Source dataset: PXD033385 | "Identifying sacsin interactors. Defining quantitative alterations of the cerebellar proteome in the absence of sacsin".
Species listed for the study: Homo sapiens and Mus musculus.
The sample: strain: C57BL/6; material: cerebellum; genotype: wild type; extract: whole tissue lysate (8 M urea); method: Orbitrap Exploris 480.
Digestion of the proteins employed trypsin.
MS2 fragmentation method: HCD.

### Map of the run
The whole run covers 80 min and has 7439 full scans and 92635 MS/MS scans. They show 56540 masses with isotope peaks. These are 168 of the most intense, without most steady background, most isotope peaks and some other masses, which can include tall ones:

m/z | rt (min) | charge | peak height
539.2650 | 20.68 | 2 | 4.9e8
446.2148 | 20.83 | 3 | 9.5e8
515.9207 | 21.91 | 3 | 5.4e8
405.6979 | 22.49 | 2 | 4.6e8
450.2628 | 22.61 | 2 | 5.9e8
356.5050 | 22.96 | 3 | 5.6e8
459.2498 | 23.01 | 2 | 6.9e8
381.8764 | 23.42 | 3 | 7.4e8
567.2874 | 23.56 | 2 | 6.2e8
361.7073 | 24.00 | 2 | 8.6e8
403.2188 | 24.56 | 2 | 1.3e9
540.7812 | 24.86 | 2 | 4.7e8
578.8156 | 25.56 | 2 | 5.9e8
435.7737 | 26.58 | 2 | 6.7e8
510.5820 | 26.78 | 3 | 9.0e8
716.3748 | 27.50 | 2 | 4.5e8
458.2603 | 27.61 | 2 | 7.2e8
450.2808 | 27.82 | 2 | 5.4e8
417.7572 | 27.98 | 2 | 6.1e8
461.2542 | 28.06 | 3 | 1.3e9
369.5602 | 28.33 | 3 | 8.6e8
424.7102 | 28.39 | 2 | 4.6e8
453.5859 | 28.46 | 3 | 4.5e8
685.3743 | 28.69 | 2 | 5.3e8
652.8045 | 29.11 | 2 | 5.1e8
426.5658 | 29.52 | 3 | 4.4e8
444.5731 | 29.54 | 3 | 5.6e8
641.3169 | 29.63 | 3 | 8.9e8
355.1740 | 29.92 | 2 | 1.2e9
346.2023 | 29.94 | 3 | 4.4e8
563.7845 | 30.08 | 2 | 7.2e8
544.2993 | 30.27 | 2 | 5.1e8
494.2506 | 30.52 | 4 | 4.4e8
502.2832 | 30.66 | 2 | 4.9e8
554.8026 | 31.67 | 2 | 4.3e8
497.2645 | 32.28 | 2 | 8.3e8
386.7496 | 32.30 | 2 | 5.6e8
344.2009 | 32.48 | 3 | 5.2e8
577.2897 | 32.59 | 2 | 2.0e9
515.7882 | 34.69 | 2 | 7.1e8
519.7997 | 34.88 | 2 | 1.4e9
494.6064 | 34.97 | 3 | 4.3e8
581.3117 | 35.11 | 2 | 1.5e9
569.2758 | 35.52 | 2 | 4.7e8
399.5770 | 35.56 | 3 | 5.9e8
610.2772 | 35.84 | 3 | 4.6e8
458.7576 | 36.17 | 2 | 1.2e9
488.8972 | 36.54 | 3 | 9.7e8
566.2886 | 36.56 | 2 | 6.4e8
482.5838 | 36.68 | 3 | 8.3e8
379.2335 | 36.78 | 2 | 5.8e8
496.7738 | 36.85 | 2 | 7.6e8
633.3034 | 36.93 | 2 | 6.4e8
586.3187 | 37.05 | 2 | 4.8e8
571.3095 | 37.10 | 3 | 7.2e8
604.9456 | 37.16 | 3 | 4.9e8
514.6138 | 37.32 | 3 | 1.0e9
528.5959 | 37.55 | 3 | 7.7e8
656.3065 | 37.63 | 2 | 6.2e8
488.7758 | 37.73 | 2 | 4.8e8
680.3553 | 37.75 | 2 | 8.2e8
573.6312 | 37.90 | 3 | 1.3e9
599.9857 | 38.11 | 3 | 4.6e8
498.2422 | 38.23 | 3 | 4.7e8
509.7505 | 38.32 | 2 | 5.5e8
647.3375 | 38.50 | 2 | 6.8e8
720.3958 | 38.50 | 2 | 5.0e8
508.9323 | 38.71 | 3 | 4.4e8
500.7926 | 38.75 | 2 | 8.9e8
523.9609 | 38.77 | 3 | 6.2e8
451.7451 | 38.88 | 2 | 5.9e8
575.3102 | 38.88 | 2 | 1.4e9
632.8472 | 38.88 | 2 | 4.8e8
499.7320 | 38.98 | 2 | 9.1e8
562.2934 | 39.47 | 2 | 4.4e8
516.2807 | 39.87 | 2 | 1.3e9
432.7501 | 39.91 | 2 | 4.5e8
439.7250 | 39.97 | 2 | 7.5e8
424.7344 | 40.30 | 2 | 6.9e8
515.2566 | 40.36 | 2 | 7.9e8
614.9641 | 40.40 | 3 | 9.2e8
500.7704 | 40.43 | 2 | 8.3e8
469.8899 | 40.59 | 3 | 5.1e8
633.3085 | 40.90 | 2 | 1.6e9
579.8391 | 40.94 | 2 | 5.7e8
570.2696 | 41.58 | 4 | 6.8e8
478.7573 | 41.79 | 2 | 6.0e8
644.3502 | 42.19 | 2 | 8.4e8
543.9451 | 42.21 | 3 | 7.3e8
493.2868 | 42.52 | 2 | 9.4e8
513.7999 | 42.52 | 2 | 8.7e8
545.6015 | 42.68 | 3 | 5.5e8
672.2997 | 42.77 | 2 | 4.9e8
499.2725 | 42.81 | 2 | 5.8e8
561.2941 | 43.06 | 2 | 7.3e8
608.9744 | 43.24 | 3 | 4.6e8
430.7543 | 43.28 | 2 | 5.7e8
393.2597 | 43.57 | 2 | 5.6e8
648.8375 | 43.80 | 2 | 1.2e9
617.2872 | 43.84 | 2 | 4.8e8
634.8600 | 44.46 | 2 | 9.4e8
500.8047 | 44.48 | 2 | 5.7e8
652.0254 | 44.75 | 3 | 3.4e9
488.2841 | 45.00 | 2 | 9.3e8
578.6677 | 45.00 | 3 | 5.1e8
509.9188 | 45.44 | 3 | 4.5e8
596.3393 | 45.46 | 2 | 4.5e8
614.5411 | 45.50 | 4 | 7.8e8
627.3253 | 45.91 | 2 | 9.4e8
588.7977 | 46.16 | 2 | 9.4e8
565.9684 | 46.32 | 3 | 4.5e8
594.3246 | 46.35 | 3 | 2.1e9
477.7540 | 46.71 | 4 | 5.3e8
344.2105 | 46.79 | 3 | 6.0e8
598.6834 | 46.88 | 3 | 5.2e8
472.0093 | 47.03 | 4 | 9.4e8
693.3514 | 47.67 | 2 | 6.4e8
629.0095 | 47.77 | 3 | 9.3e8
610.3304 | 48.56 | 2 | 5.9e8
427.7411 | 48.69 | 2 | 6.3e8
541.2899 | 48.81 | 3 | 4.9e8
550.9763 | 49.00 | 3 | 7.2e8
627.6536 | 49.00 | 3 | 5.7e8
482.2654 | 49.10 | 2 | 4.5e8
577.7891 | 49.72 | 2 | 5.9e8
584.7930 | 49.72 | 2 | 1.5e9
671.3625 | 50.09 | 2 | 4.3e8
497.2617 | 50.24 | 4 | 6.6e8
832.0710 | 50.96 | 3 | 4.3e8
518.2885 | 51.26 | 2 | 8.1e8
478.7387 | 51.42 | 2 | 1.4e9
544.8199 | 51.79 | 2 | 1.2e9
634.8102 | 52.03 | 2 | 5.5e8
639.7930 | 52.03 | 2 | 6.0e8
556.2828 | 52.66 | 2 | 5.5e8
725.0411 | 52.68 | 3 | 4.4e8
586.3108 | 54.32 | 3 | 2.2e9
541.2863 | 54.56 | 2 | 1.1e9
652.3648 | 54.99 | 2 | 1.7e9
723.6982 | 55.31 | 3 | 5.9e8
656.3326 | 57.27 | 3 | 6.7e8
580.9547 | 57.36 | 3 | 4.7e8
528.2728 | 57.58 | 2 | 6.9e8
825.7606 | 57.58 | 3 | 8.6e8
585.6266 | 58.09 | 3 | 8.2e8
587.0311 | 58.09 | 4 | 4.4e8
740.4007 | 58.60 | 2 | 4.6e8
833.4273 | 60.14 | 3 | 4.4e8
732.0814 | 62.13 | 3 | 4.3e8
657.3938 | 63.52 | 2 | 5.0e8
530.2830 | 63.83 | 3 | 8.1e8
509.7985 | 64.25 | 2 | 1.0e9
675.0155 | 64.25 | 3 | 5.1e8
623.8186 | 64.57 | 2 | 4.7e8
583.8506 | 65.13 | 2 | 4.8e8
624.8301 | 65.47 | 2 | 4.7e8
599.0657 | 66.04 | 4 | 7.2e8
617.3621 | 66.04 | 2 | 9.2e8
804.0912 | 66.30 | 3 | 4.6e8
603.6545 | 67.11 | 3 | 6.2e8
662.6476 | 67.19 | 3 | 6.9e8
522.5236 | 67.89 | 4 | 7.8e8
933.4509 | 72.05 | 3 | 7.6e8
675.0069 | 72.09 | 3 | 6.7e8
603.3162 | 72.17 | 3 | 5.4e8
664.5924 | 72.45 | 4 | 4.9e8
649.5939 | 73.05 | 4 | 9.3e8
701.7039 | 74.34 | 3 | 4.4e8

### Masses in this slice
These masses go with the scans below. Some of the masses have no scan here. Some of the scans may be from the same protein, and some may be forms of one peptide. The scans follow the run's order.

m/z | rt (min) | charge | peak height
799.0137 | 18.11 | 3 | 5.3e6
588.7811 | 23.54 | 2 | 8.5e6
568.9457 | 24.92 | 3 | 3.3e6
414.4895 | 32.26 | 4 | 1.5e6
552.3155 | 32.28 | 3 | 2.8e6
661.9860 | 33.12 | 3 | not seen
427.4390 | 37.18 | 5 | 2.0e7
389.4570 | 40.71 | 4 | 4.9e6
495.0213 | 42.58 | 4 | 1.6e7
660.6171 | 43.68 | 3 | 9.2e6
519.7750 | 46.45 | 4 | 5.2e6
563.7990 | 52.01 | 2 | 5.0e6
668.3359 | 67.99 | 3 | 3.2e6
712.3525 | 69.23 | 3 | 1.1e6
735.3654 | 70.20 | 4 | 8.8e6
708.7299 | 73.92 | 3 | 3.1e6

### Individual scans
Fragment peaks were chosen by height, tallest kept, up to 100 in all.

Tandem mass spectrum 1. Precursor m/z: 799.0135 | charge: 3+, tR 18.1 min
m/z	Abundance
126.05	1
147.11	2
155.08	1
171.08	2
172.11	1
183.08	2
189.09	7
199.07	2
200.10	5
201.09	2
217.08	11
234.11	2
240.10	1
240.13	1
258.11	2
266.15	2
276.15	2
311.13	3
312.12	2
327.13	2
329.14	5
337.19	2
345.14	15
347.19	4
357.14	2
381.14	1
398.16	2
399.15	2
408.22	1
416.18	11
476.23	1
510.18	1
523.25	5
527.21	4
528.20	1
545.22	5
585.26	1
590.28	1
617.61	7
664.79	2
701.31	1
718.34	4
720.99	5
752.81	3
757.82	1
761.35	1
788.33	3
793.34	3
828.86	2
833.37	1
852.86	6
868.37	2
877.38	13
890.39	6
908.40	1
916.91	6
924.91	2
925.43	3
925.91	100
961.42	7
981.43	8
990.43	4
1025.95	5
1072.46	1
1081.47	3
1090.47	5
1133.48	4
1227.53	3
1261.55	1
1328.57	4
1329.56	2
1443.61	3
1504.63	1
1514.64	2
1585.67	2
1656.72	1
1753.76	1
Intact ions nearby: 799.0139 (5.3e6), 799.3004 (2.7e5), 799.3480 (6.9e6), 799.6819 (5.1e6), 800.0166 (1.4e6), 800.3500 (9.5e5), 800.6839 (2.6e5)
Proposed peptide: SEQAEPPAAADTHEAGDQNEAEK 0.99
Protein: Na(+)/H(+) exchange regulatory cofactor NHE-RF1 (Nherf1, P70441)
Explained peaks: {"925.91": "y18++", "345.14": "b3", "877.38": "y17++", "217.08": "b2", "416.18": "b4", "981.43": "y19-H2O++", "189.09": "a2", "961.42": "y9", "916.91": "y18-H2O++", "890.39": "y8", "545.22": "b5", "200.10": "int QA", "1025.95": "y20++", "329.14": "int EQA", "1090.47": "y10", "523.25": "int PPAAAD", "718.34": "y6", "527.21": "b5-H2O", "990.43": "y19++", "1328.57": "y12", "347.19": "y3", "793.34": "y15++", "311.13": "int EQA-H2O", "1227.53": "y11", "1081.47": "y21-NH3++", "1443.61": "y13", "183.08": "int AE-H2O", "828.86": "y16++", "398.16": "b4-H2O", "399.15": "b4-NH3", "276.15": "y2", "1514.64": "y14", "337.19": "int PPAA", "201.09": "int AE", "199.07": "b2-H2O", "327.13": "b3-H2O", "258.11": "int EQ", "868.37": "y17-H2O++", "147.11": "y1", "266.15": "int PPA", "1585.67": "y15", "664.79": "y12++", "1072.46": "y10-H2O", "1753.76": "y17", "172.11": "int QA-CO", "590.28": "y5", "240.13": "int PAA", "757.82": "y14++", "240.10": "int EQ-H2O", "476.23": "y4", "833.37": "y7", "701.31": "y6-NH3", "1656.72": "y16", "408.22": "int PPAAA"}

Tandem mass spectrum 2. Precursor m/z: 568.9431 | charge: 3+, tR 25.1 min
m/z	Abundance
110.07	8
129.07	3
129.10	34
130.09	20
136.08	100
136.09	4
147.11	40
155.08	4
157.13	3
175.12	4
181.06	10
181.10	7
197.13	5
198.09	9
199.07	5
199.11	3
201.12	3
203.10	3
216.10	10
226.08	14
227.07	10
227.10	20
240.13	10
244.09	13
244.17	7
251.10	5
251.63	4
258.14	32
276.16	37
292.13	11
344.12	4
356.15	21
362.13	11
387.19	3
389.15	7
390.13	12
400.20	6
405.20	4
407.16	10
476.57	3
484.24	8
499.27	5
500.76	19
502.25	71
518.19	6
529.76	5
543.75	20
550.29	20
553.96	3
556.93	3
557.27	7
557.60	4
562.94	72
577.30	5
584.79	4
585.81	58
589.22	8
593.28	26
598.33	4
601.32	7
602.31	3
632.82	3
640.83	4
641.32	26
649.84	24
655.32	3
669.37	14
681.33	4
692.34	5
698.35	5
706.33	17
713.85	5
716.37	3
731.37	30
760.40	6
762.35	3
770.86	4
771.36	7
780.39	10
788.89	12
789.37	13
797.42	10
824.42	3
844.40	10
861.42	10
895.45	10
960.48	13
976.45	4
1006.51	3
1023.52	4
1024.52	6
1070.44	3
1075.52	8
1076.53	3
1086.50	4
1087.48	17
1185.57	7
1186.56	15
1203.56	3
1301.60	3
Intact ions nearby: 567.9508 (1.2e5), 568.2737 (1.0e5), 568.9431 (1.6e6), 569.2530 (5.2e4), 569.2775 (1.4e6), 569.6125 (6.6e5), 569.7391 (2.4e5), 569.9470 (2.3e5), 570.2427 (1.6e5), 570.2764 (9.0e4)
Proposed peptide: QDYQAVRNEVPEEK 0.99
Protein: Plasma membrane calcium-transporting ATPase 4 (Atp2b4, Q6Q477)
Explained peaks: {"136.08": "immonium Y", "562.94": "precursor-H2O+++", "502.25": "y4", "585.81": "y10++", "147.11": "y1", "276.16": "y2", "129.10": "y1-H2O", "258.14": "y2-H2O", "731.37": "y12++", "641.32": "y11-NH3++", "593.28": "b10-H2O++", "649.84": "y11++", "356.15": "int PEE", "543.75": "b9-H2O++", "130.09": "y1-NH3", "227.10": "int PE", "550.29": "y9++", "500.76": "y8++", "706.33": "b12-H2O++", "1087.48": "b9-NH3", "226.08": "b2-H2O", "244.09": "b2", "788.89": "y13++", "390.13": "b3-NH3", "292.13": "int YQ", "227.07": "b2-NH3", "861.42": "b7", "407.16": "b3", "216.10": "a2", "844.40": "y7", "484.24": "y4-H2O", "589.22": "b5-NH3", "1185.57": "b10-H2O", "601.32": "y5", "389.15": "b3-H2O", "400.20": "int RNE", "518.19": "b4-NH3", "577.30": "y10-NH3++", "197.13": "int VP", "1086.50": "b9-H2O", "640.83": "y11-H2O++", "251.63": "y4++", "405.20": "y3", "199.11": "int PE-CO", "1203.56": "b10", "387.19": "y3-H2O", "203.10": "y3++"}

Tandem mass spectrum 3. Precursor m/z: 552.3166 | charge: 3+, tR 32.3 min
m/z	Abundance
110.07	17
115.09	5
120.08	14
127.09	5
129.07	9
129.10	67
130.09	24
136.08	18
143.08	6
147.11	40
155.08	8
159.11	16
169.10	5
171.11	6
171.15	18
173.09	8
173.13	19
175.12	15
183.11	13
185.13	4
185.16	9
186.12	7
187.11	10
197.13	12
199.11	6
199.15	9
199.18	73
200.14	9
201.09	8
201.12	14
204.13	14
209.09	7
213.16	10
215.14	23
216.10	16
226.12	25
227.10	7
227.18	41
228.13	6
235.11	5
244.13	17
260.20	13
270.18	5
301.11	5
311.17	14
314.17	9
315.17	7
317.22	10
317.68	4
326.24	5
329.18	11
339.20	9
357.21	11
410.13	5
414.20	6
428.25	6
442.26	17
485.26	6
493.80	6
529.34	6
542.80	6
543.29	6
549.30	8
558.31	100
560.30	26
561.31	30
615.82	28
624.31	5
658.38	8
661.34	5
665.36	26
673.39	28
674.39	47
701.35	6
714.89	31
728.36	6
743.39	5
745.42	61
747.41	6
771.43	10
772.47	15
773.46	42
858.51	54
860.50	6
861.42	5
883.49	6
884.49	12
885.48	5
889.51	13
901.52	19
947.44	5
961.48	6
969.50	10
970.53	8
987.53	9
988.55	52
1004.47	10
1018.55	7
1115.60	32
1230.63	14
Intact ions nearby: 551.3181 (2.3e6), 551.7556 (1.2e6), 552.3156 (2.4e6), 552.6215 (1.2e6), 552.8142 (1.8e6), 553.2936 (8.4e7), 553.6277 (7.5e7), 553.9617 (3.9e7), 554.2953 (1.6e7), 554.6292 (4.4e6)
Proposed peptide: LLVVDPETDERLKK 0.99
Protein: Na(+)/H(+) exchange regulatory cofactor NHE-RF1 (Nherf1, P70441)
Explained peaks: {"558.31": "y9++", "199.18": "a2", "129.10": "y1-H2O", "227.18": "b2", "147.11": "y1", "1115.60": "y9", "714.89": "y12++", "615.82": "y10++", "665.36": "y11++", "130.09": "y1-NH3", "1230.63": "y10", "889.51": "y7", "771.43": "y13++", "314.17": "int VVD", "549.30": "y9-H2O++", "1018.55": "y8", "326.24": "b3"}
Probable second peptide in the scan: ISQVLGNEIK, charge 2, m/z 550.82; its peaks: b2 201.12, y2 260.20, b3 329.18, b4 428.25, y5 560.30, y6 673.39

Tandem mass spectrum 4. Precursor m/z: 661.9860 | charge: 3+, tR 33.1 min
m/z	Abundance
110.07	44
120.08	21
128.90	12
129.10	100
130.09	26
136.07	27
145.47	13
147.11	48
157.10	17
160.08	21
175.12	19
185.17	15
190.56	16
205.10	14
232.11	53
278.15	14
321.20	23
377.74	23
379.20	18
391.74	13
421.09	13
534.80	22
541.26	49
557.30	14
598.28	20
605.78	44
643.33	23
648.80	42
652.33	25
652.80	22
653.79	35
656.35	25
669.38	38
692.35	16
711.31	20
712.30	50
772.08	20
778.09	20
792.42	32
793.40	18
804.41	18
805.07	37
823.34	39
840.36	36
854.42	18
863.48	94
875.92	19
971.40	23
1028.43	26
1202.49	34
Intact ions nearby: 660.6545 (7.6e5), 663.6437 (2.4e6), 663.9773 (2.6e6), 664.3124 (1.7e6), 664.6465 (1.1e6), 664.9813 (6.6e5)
Proposed peptide: KGRPMVISSGMQSMDTMK 0.99
Protein: N-acetylneuraminate-9-phosphate synthase (Nans, Q99J77)
Explained peaks: {"129.10": "y1-H2O", "712.30": "y6", "147.11": "y1", "823.34": "y7-NH3", "669.38": "b6", "840.36": "y7", "1202.49": "y11", "1028.43": "y9", "130.09": "y1-NH3", "971.40": "y8", "379.20": "y3", "278.15": "y2", "391.74": "b7++"}

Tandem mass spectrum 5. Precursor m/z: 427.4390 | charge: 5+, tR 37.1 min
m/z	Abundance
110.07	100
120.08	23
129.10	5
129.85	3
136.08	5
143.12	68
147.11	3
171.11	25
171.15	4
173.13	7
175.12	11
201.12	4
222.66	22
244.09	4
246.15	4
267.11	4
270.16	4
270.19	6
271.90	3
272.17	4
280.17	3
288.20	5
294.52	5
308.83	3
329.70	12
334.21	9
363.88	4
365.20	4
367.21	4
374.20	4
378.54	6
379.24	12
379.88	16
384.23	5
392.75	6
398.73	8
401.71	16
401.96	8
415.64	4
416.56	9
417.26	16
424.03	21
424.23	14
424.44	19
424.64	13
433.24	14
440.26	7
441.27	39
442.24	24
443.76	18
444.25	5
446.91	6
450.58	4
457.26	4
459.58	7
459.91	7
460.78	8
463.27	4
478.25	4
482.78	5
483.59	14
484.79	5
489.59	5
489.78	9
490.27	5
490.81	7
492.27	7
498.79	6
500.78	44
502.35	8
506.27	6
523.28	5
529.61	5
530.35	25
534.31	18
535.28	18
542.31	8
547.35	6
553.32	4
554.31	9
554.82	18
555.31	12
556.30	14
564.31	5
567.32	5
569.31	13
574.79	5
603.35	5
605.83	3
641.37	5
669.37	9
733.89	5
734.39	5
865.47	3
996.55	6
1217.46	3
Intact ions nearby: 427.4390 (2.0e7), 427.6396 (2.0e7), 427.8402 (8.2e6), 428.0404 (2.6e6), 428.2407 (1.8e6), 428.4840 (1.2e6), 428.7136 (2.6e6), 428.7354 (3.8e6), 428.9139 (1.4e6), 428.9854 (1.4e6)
Proposed peptide: RLFLHESIHNEVVDRLR 0.99
Protein: Alpha-aminoadipic semialdehyde dehydrogenase (Aldh7a1, Q9DBF1)
Explained peaks: {"110.07": "immonium H", "500.78": "y8++", "530.35": "b4", "442.24": "b7++", "120.08": "immonium F", "222.66": "y3++", "424.03": "precursor-NH3^5", "424.44": "precursor-NH3^5 2nd isotope", "443.76": "y7++", "535.28": "y13+++", "379.88": "y9+++", "417.26": "b3", "424.23": "precursor-NH3^5 isotope", "433.24": "b7-H2O++", "424.64": "precursor-NH3^5 3rd isotope", "569.31": "y9++", "379.24": "y6++", "329.70": "y5++", "175.12": "y1", "416.56": "b10+++", "334.21": "b5++", "489.78": "b8-H2O++", "669.37": "y11++", "398.73": "b6++", "502.35": "a4", "542.31": "y4-NH3", "459.91": "b11+++ isotope", "459.58": "b11+++", "492.27": "y8-NH3++", "173.13": "int SI-CO", "498.79": "b8++", "270.19": "b2", "378.54": "b9+++", "996.55": "b8", "489.59": "y12+++", "734.39": "y12++ isotope", "567.32": "b9++", "733.89": "y12++", "641.37": "y5-NH3", "288.20": "y2", "490.27": "b8-NH3++", "267.11": "int HE", "244.09": "int NE", "201.12": "int SI", "865.47": "b7-H2O", "280.17": "y4++"}

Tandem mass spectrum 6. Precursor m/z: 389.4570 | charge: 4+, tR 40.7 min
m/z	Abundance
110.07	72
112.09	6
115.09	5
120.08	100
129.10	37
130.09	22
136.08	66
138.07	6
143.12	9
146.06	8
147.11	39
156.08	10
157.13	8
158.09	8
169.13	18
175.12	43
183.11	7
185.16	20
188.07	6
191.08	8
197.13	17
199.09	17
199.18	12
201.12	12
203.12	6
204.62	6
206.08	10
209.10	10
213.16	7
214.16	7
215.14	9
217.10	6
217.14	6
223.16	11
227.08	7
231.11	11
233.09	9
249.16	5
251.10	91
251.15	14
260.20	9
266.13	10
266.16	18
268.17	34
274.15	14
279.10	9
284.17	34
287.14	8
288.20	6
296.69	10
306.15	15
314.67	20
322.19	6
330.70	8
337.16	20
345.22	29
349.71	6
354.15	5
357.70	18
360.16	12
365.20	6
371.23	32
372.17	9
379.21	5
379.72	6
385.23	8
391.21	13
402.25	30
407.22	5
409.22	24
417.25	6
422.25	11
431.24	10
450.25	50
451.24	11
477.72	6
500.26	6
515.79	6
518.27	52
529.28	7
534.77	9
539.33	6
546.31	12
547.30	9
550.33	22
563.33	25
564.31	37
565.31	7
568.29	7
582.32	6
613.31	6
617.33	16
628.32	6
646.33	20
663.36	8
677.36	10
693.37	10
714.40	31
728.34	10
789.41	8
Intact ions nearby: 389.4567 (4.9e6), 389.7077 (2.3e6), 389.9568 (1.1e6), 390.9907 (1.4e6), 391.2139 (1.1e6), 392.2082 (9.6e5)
Proposed peptide: DYLAHQIPVSFHK 0.99
Protein: Beta-1,3-glucosyltransferase (B3glct, Q8BHT6)
Explained peaks: {"120.08": "immonium F", "251.10": "a2", "110.07": "immonium H", "136.08": "immonium Y", "518.27": "y4", "450.25": "int LAHQ", "147.11": "y1", "129.10": "y1-H2O", "284.17": "y2", "714.40": "y6", "130.09": "y1-NH3", "337.16": "int AHQ", "357.70": "y6++", "266.16": "y2-H2O", "617.33": "y5", "728.34": "b6", "431.24": "y3", "372.17": "int SFH", "279.10": "b2", "568.29": "int PVSFH", "322.19": "int LAH", "500.26": "y4-H2O", "582.32": "y10++", "379.21": "int HQI"}

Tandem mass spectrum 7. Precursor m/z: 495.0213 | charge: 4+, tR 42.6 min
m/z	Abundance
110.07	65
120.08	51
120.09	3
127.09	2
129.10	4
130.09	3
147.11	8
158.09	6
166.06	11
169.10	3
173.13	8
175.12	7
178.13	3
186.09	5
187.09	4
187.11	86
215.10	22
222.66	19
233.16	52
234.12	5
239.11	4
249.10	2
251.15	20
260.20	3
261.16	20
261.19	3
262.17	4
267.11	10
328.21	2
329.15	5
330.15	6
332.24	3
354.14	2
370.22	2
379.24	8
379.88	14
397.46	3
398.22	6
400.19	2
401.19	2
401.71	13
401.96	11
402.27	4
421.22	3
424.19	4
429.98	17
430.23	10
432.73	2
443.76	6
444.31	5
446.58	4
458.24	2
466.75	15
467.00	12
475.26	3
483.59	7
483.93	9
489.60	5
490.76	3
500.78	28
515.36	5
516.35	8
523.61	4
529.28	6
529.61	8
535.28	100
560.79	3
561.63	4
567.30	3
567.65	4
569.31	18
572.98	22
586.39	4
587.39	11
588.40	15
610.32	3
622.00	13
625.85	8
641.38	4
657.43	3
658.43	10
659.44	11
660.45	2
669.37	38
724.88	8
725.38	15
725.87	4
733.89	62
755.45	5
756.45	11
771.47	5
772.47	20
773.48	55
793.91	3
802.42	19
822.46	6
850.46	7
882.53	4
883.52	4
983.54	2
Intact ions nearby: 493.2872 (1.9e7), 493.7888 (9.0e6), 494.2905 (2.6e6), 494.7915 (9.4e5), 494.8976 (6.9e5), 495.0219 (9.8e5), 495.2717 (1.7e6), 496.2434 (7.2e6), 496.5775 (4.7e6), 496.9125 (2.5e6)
Compared with scan 5, this peptide measures about 156.10 Da lighter. Recurring here: that scan's y7++, y8++, y9++, y9+++, y11++, y12++, y12+++ and y13+++. Shifted by that mass: that scan's b3 to 261.16 (b2 here).
Proposed peptide: LFLHESIHNEVVDRLR 0.99
Protein: Alpha-aminoadipic semialdehyde dehydrogenase (Aldh7a1, Q9DBF1)
Explained peaks: {"535.28": "y13+++", "187.11": "int VD-CO", "110.07": "immonium H", "733.89": "y12++", "233.16": "a2", "120.08": "immonium F", "669.37": "y11++", "500.78": "y8++", "572.98": "y14+++", "215.10": "int VD", "261.16": "b2", "251.15": "int LH", "222.66": "y3++", "802.42": "y13++", "569.31": "y9++", "429.98": "y14++++", "725.38": "y12-NH3++", "466.75": "y15++++", "379.88": "y9+++", "401.71": "y13++++", "622.00": "y15+++", "467.00": "y15++++ isotope", "401.96": "y13++++ isotope", "267.11": "int HE", "430.23": "y14++++ isotope", "379.24": "y6++", "724.88": "y12-H2O++", "625.85": "y10++", "175.12": "y1", "158.09": "y1-NH3", "443.76": "y7++", "398.22": "int FLH", "489.60": "y12+++", "444.31": "y3", "446.58": "y11+++", "239.11": "int HE-CO", "641.38": "y5-NH3", "490.76": "precursor-NH3++++", "793.91": "y13-NH3++", "560.79": "y9-NH3++", "249.10": "int HE-H2O"}

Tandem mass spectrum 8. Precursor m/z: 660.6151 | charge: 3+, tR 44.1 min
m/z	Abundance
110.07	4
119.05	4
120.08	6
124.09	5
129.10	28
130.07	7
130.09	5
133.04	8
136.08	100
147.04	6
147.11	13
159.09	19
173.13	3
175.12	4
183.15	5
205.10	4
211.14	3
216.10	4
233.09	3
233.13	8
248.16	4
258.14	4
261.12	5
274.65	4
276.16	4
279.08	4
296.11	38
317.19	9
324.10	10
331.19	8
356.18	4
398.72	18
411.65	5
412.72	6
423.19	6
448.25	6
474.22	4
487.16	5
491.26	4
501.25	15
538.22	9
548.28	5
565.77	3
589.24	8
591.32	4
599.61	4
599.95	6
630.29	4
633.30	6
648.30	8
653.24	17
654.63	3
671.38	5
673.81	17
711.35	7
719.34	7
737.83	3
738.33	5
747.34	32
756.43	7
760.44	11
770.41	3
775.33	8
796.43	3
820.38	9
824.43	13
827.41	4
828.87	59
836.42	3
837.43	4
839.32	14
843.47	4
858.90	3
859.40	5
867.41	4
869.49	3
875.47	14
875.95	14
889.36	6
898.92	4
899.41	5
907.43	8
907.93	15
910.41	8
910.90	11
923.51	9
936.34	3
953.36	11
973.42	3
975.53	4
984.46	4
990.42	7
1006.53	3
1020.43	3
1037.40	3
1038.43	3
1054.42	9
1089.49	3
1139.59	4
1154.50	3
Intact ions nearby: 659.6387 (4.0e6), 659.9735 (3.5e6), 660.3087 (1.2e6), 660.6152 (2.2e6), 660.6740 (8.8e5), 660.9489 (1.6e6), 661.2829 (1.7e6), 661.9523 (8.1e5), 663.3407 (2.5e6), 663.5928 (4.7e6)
Proposed peptide: C(cam)YYFSEEPRDWNTGR 0.99
Protein: C-type lectin domain family 2 member L (Clec2l, P0C7M9)
Explained peaks: {"136.08": "immonium Y", "828.87": "y13++", "296.11": "a2", "747.34": "y12++", "159.09": "immonium W", "673.81": "y11++", "501.25": "y8++", "910.90": "y14++ isotope", "324.10": "b2", "133.04": "a1", "910.41": "y14++", "990.42": "precursor++", "120.08": "immonium F", "487.16": "b3", "738.33": "y12-H2O++", "175.12": "y1", "984.46": "y8-NH3", "630.29": "y10++", "565.77": "y9++"}

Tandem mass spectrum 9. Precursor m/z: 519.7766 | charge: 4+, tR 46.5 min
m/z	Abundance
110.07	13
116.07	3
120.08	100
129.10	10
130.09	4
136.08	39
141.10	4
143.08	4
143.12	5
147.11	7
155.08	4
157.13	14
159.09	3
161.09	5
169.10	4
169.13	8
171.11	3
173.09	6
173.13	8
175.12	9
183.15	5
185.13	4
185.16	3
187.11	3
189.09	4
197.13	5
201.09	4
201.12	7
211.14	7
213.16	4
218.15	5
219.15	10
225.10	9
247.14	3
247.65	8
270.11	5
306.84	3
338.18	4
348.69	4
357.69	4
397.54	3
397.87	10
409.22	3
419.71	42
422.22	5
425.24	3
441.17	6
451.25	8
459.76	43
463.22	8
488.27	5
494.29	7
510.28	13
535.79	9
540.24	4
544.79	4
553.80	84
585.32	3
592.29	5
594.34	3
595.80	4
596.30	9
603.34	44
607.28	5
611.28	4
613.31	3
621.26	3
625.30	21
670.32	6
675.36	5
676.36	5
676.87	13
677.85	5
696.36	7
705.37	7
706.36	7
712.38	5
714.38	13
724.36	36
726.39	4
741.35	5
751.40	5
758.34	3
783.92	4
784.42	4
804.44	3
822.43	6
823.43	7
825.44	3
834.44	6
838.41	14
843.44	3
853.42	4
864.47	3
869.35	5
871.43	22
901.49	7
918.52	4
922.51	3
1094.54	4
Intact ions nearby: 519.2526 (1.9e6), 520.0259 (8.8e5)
Proposed peptide: AISHTDVFVSTPVLDRYR 0.99
Protein: Isoform 2 of Protein shisa-6 (Shisa6, Q3UH99-2) (or a close relative)
Explained peaks: {"120.08": "immonium F", "553.80": "y9++", "603.34": "y10++", "459.76": "y7++", "136.08": "immonium Y", "724.36": "b7", "871.43": "b8", "625.30": "b6", "157.13": "a2", "676.87": "y11++", "110.07": "immonium H", "510.28": "y8++", "219.15": "int VF-CO", "225.10": "int SH", "175.12": "y1", "247.65": "y3++", "451.25": "y7-NH3++", "463.22": "int TDVF", "173.13": "int IS-CO", "169.13": "int PV-CO", "696.36": "a7", "901.49": "y7-NH3", "494.29": "y3", "705.37": "y5-NH3", "706.36": "b7-H2O", "201.12": "int IS", "834.44": "y14++", "441.17": "int SHTD", "592.29": "y4-NH3", "197.13": "int PV", "161.09": "int ST-CO", "677.85": "b13++", "607.28": "b6-H2O", "853.42": "b8-H2O", "544.79": "y9-H2O++", "213.16": "int VL", "189.09": "int ST", "338.18": "y2", "784.42": "y13++ isotope", "185.13": "b2", "783.92": "y13++", "169.10": "int VS-H2O", "918.52": "y7", "843.44": "a8", "185.16": "int VL-CO", "825.44": "y14-H2O++", "804.44": "y6-NH3", "187.11": "int VS", "306.84": "y7+++", "247.14": "int VF", "409.22": "b4", "594.34": "y10-H2O++"}

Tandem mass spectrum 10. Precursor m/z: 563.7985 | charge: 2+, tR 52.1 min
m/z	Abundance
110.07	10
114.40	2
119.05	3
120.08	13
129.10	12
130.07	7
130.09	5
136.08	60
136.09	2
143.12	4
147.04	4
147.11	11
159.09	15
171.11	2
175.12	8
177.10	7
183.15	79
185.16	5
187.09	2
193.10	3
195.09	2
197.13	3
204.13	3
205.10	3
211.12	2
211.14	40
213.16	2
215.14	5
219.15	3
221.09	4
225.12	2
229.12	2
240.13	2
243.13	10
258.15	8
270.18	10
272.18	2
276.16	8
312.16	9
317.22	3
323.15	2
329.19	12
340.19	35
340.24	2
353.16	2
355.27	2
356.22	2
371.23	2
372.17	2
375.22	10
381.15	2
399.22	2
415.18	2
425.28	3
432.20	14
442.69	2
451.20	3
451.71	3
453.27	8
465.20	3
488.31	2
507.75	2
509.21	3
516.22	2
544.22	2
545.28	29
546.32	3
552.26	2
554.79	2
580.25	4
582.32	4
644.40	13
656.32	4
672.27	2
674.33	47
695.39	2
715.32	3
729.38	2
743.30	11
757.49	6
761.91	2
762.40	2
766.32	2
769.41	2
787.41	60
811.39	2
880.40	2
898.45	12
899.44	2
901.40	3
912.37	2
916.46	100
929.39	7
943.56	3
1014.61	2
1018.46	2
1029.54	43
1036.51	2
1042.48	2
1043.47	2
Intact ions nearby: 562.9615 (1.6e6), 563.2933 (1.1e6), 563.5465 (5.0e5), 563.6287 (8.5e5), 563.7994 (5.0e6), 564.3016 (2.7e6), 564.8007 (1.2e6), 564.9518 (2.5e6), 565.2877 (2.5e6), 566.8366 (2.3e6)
Proposed peptide: PLELELCPGR 0.99
Protein: N-acetylneuraminate-9-phosphate synthase (Nans, Q99J77)
Explained peaks: {"916.46": "y8", "183.15": "a2", "787.41": "y7", "674.33": "y6", "1029.54": "y9", "211.14": "b2", "340.19": "b3", "545.28": "y5", "432.20": "y4", "898.45": "y8-H2O", "329.19": "y3", "243.13": "int LE", "312.16": "y3-NH3", "175.12": "y1", "453.27": "b4", "215.14": "int LE-CO", "582.32": "b5", "656.32": "y6-H2O", "425.28": "a4", "415.18": "y4-NH3", "372.17": "int ELE", "356.22": "int LEL", "695.39": "b6", "225.12": "int LE-H2O", "554.79": "precursor-H2O++"}

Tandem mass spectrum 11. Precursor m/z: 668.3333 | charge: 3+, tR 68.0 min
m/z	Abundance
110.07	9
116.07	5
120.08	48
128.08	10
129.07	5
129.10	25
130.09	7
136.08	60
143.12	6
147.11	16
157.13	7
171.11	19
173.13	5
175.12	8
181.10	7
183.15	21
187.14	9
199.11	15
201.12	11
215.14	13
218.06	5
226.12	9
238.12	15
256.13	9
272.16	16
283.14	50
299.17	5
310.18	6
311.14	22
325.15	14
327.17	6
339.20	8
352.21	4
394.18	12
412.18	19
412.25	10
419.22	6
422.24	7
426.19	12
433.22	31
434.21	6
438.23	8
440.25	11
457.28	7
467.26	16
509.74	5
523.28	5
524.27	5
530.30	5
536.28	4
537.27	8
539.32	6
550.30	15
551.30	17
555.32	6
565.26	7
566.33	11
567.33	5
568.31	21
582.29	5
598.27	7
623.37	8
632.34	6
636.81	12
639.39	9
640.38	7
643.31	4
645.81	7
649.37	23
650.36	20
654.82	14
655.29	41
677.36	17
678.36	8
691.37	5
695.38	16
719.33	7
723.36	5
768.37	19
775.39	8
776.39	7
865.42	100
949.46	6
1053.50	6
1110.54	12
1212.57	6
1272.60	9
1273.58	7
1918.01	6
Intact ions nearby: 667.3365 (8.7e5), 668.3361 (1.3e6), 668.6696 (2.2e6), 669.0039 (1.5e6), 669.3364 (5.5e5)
Proposed peptide: YFTLGLPTGSTPLGC(cam)YQK 0.99
Protein: Glucosamine-6-phosphate deaminase 1 (Gnpda1, O88958)
Explained peaks: {"865.42": "y7", "136.08": "immonium Y", "283.14": "a2", "120.08": "immonium F", "655.29": "y5", "433.22": "y7++", "129.10": "y1-H2O", "311.14": "b2", "171.11": "int LG", "412.18": "b3", "768.37": "y6", "677.36": "b6-H2O", "272.16": "int TLG", "695.38": "b6", "147.11": "y1", "238.12": "int PTG-H2O", "199.11": "int PT", "654.82": "y12++", "215.14": "int TL", "394.18": "b3-H2O", "1110.54": "y10", "187.14": "int TL-CO", "256.13": "int PTG", "438.23": "y3", "130.09": "y1-NH3", "181.10": "int PT-H2O", "645.81": "y12-H2O++", "598.27": "y4", "143.12": "int LG-CO", "1053.50": "y9", "949.46": "y8-NH3", "218.06": "int GC(cam)", "582.29": "b5"}

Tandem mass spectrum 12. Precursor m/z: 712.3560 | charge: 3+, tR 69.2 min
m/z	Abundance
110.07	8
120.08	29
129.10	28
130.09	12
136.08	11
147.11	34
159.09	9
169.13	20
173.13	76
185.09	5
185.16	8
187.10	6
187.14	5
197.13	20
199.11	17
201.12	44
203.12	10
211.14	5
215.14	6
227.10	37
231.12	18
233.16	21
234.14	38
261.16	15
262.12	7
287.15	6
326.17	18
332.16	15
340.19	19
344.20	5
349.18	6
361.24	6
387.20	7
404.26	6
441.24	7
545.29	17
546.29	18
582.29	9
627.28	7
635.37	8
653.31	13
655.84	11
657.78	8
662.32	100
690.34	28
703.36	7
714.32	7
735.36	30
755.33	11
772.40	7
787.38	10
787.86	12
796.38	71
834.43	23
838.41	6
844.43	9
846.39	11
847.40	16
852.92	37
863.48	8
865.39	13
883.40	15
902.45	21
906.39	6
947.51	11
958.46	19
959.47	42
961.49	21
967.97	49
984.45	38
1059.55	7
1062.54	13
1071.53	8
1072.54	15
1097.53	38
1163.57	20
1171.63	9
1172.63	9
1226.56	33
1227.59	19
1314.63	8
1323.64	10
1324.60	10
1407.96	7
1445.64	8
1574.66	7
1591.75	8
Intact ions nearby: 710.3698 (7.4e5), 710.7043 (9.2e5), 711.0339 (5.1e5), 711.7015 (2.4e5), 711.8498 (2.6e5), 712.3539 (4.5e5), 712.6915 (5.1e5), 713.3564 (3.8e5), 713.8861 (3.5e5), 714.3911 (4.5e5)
Proposed peptide: TVMVIPDDRMNEIMETLK 0.90
Protein: BRCA2 and CDKN1A-interacting protein (Bccip, Q9CWI3)
Explained peaks: {"173.13": "a2", "796.38": "y13++", "967.97": "y16++", "201.12": "b2", "959.47": "y16-NH3++", "852.92": "y14++", "147.11": "y1", "129.10": "y1-H2O", "690.34": "y11++", "902.45": "y15++", "326.17": "int IPD", "332.16": "b3", "787.86": "y13-NH3++", "130.09": "y1-NH3", "787.38": "y13-H2O++", "1591.75": "y13", "361.24": "y3"}

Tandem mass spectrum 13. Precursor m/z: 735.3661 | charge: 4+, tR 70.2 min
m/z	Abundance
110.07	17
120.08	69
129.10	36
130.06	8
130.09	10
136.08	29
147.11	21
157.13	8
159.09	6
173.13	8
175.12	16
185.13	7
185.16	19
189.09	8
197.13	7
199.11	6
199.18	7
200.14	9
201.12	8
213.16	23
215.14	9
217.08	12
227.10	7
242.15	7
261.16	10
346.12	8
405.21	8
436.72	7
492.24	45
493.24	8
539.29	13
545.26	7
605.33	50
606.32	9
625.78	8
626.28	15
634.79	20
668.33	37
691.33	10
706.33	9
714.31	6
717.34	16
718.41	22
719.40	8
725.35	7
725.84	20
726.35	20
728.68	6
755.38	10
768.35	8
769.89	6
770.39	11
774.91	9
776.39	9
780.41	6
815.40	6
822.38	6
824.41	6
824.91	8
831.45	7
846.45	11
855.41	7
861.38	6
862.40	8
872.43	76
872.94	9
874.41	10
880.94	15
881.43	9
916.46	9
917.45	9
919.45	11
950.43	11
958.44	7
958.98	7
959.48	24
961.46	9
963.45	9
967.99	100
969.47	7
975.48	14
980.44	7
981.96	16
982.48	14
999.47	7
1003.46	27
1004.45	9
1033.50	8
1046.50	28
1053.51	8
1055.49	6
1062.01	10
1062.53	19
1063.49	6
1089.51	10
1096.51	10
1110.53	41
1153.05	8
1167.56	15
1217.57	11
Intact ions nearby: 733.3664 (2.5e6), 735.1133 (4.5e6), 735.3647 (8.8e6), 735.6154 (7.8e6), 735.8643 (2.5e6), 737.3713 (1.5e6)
Proposed peptide: RGLPDEFGMPYDRILSDEQLLSTER selected as M+1 0.99
Protein: Isoform 2 of Protein shisa-6 (Shisa6, Q3UH99-2) (or a close relative)
Explained peaks: {"967.99": "y16++", "872.43": "b8", "120.08": "immonium F", "605.33": "y5", "492.24": "y4", "1110.53": "b19++", "668.33": "b6", "136.08": "immonium Y", "1046.50": "b18++", "1003.46": "b9", "959.48": "y16-NH3++", "718.41": "y6", "175.12": "y1", "981.96": "b17++", "880.94": "b15++", "539.29": "b5", "1062.01": "y18++", "493.24": "b9-H2O++", "824.91": "b14++ isotope", "201.12": "int LS", "405.21": "y3", "173.13": "int LS-CO", "189.09": "int ST", "1033.50": "y17++", "1053.51": "y18-NH3++", "855.41": "b8-NH3", "436.72": "b8++", "958.98": "y16-H2O++", "242.15": "int QL", "815.40": "b7", "780.41": "y13++", "824.41": "b14++"}

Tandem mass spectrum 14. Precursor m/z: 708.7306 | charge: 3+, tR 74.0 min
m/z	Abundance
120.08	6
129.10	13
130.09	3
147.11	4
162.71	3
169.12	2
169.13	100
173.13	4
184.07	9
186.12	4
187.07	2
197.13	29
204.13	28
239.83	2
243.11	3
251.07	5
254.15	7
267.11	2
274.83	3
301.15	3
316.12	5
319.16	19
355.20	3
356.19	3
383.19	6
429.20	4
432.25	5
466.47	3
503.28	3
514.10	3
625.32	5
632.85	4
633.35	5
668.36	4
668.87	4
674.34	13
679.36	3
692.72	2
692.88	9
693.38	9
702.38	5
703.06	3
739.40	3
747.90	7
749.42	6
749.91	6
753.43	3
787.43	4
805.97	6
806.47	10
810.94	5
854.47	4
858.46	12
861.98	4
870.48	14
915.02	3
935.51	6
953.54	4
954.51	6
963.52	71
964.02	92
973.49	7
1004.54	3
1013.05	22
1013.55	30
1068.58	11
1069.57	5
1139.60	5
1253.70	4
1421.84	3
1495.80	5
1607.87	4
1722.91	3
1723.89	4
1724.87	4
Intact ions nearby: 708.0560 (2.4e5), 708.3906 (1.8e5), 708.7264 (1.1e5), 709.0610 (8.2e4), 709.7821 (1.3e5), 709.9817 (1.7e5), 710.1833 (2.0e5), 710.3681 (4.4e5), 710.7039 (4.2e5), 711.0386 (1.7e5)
Proposed peptide: no confident match

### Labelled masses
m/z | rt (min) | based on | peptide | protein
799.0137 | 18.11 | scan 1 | SEQAEPPAAADTHEAGDQNEAEK | Nherf1
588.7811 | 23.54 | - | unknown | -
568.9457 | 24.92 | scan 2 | QDYQAVRNEVPEEK | Atp2b4
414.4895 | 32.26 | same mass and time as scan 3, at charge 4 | LLVVDPETDERLKK | Nherf1
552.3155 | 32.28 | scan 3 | LLVVDPETDERLKK | Nherf1
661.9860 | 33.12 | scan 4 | KGRPMVISSGMQSMDTMK | Nans
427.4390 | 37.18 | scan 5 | RLFLHESIHNEVVDRLR | Aldh7a1
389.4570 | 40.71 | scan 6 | DYLAHQIPVSFHK | B3glct
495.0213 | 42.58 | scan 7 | LFLHESIHNEVVDRLR | Aldh7a1
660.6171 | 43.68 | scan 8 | C(cam)YYFSEEPRDWNTGR | Clec2l
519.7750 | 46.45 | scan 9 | AISHTDVFVSTPVLDRYR | Shisa6 (or a close relative)
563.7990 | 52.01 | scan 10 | PLELELCPGR | Nans
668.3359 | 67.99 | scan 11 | YFTLGLPTGSTPLGC(cam)YQK | Gnpda1
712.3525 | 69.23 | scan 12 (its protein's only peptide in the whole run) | TVMVIPDDRMNEIMETLK | Bccip (rests on one peptide)
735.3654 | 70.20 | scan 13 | RGLPDEFGMPYDRILSDEQLLSTER selected as M+1 | Shisa6 (or a close relative)
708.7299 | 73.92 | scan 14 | unknown | -

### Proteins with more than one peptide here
- Scans 1 and 3: 2 peptides of Na(+)/H(+) exchange regulatory cofactor NHE-RF1 (Nherf1, P70441). These scans cover residues 88-101 and 117-139 of its 355 residues.
- Scans 4 and 10: 2 peptides of N-acetylneuraminate-9-phosphate synthase (Nans, Q99J77). These scans cover residues 2-11 and 149-166 of its 359 residues.
- Scans 5 and 7: 2 peptides of Alpha-aminoadipic semialdehyde dehydrogenase (Aldh7a1, Q9DBF1). These scans cover residues 335-351 of its 539 residues.
- Scans 9 and 13: 2 peptides of Isoform 2 of Protein shisa-6 (Shisa6, Q3UH99-2). These scans cover residues 433-457 and 480-497 of its 557 residues. Each could also come from a close relative.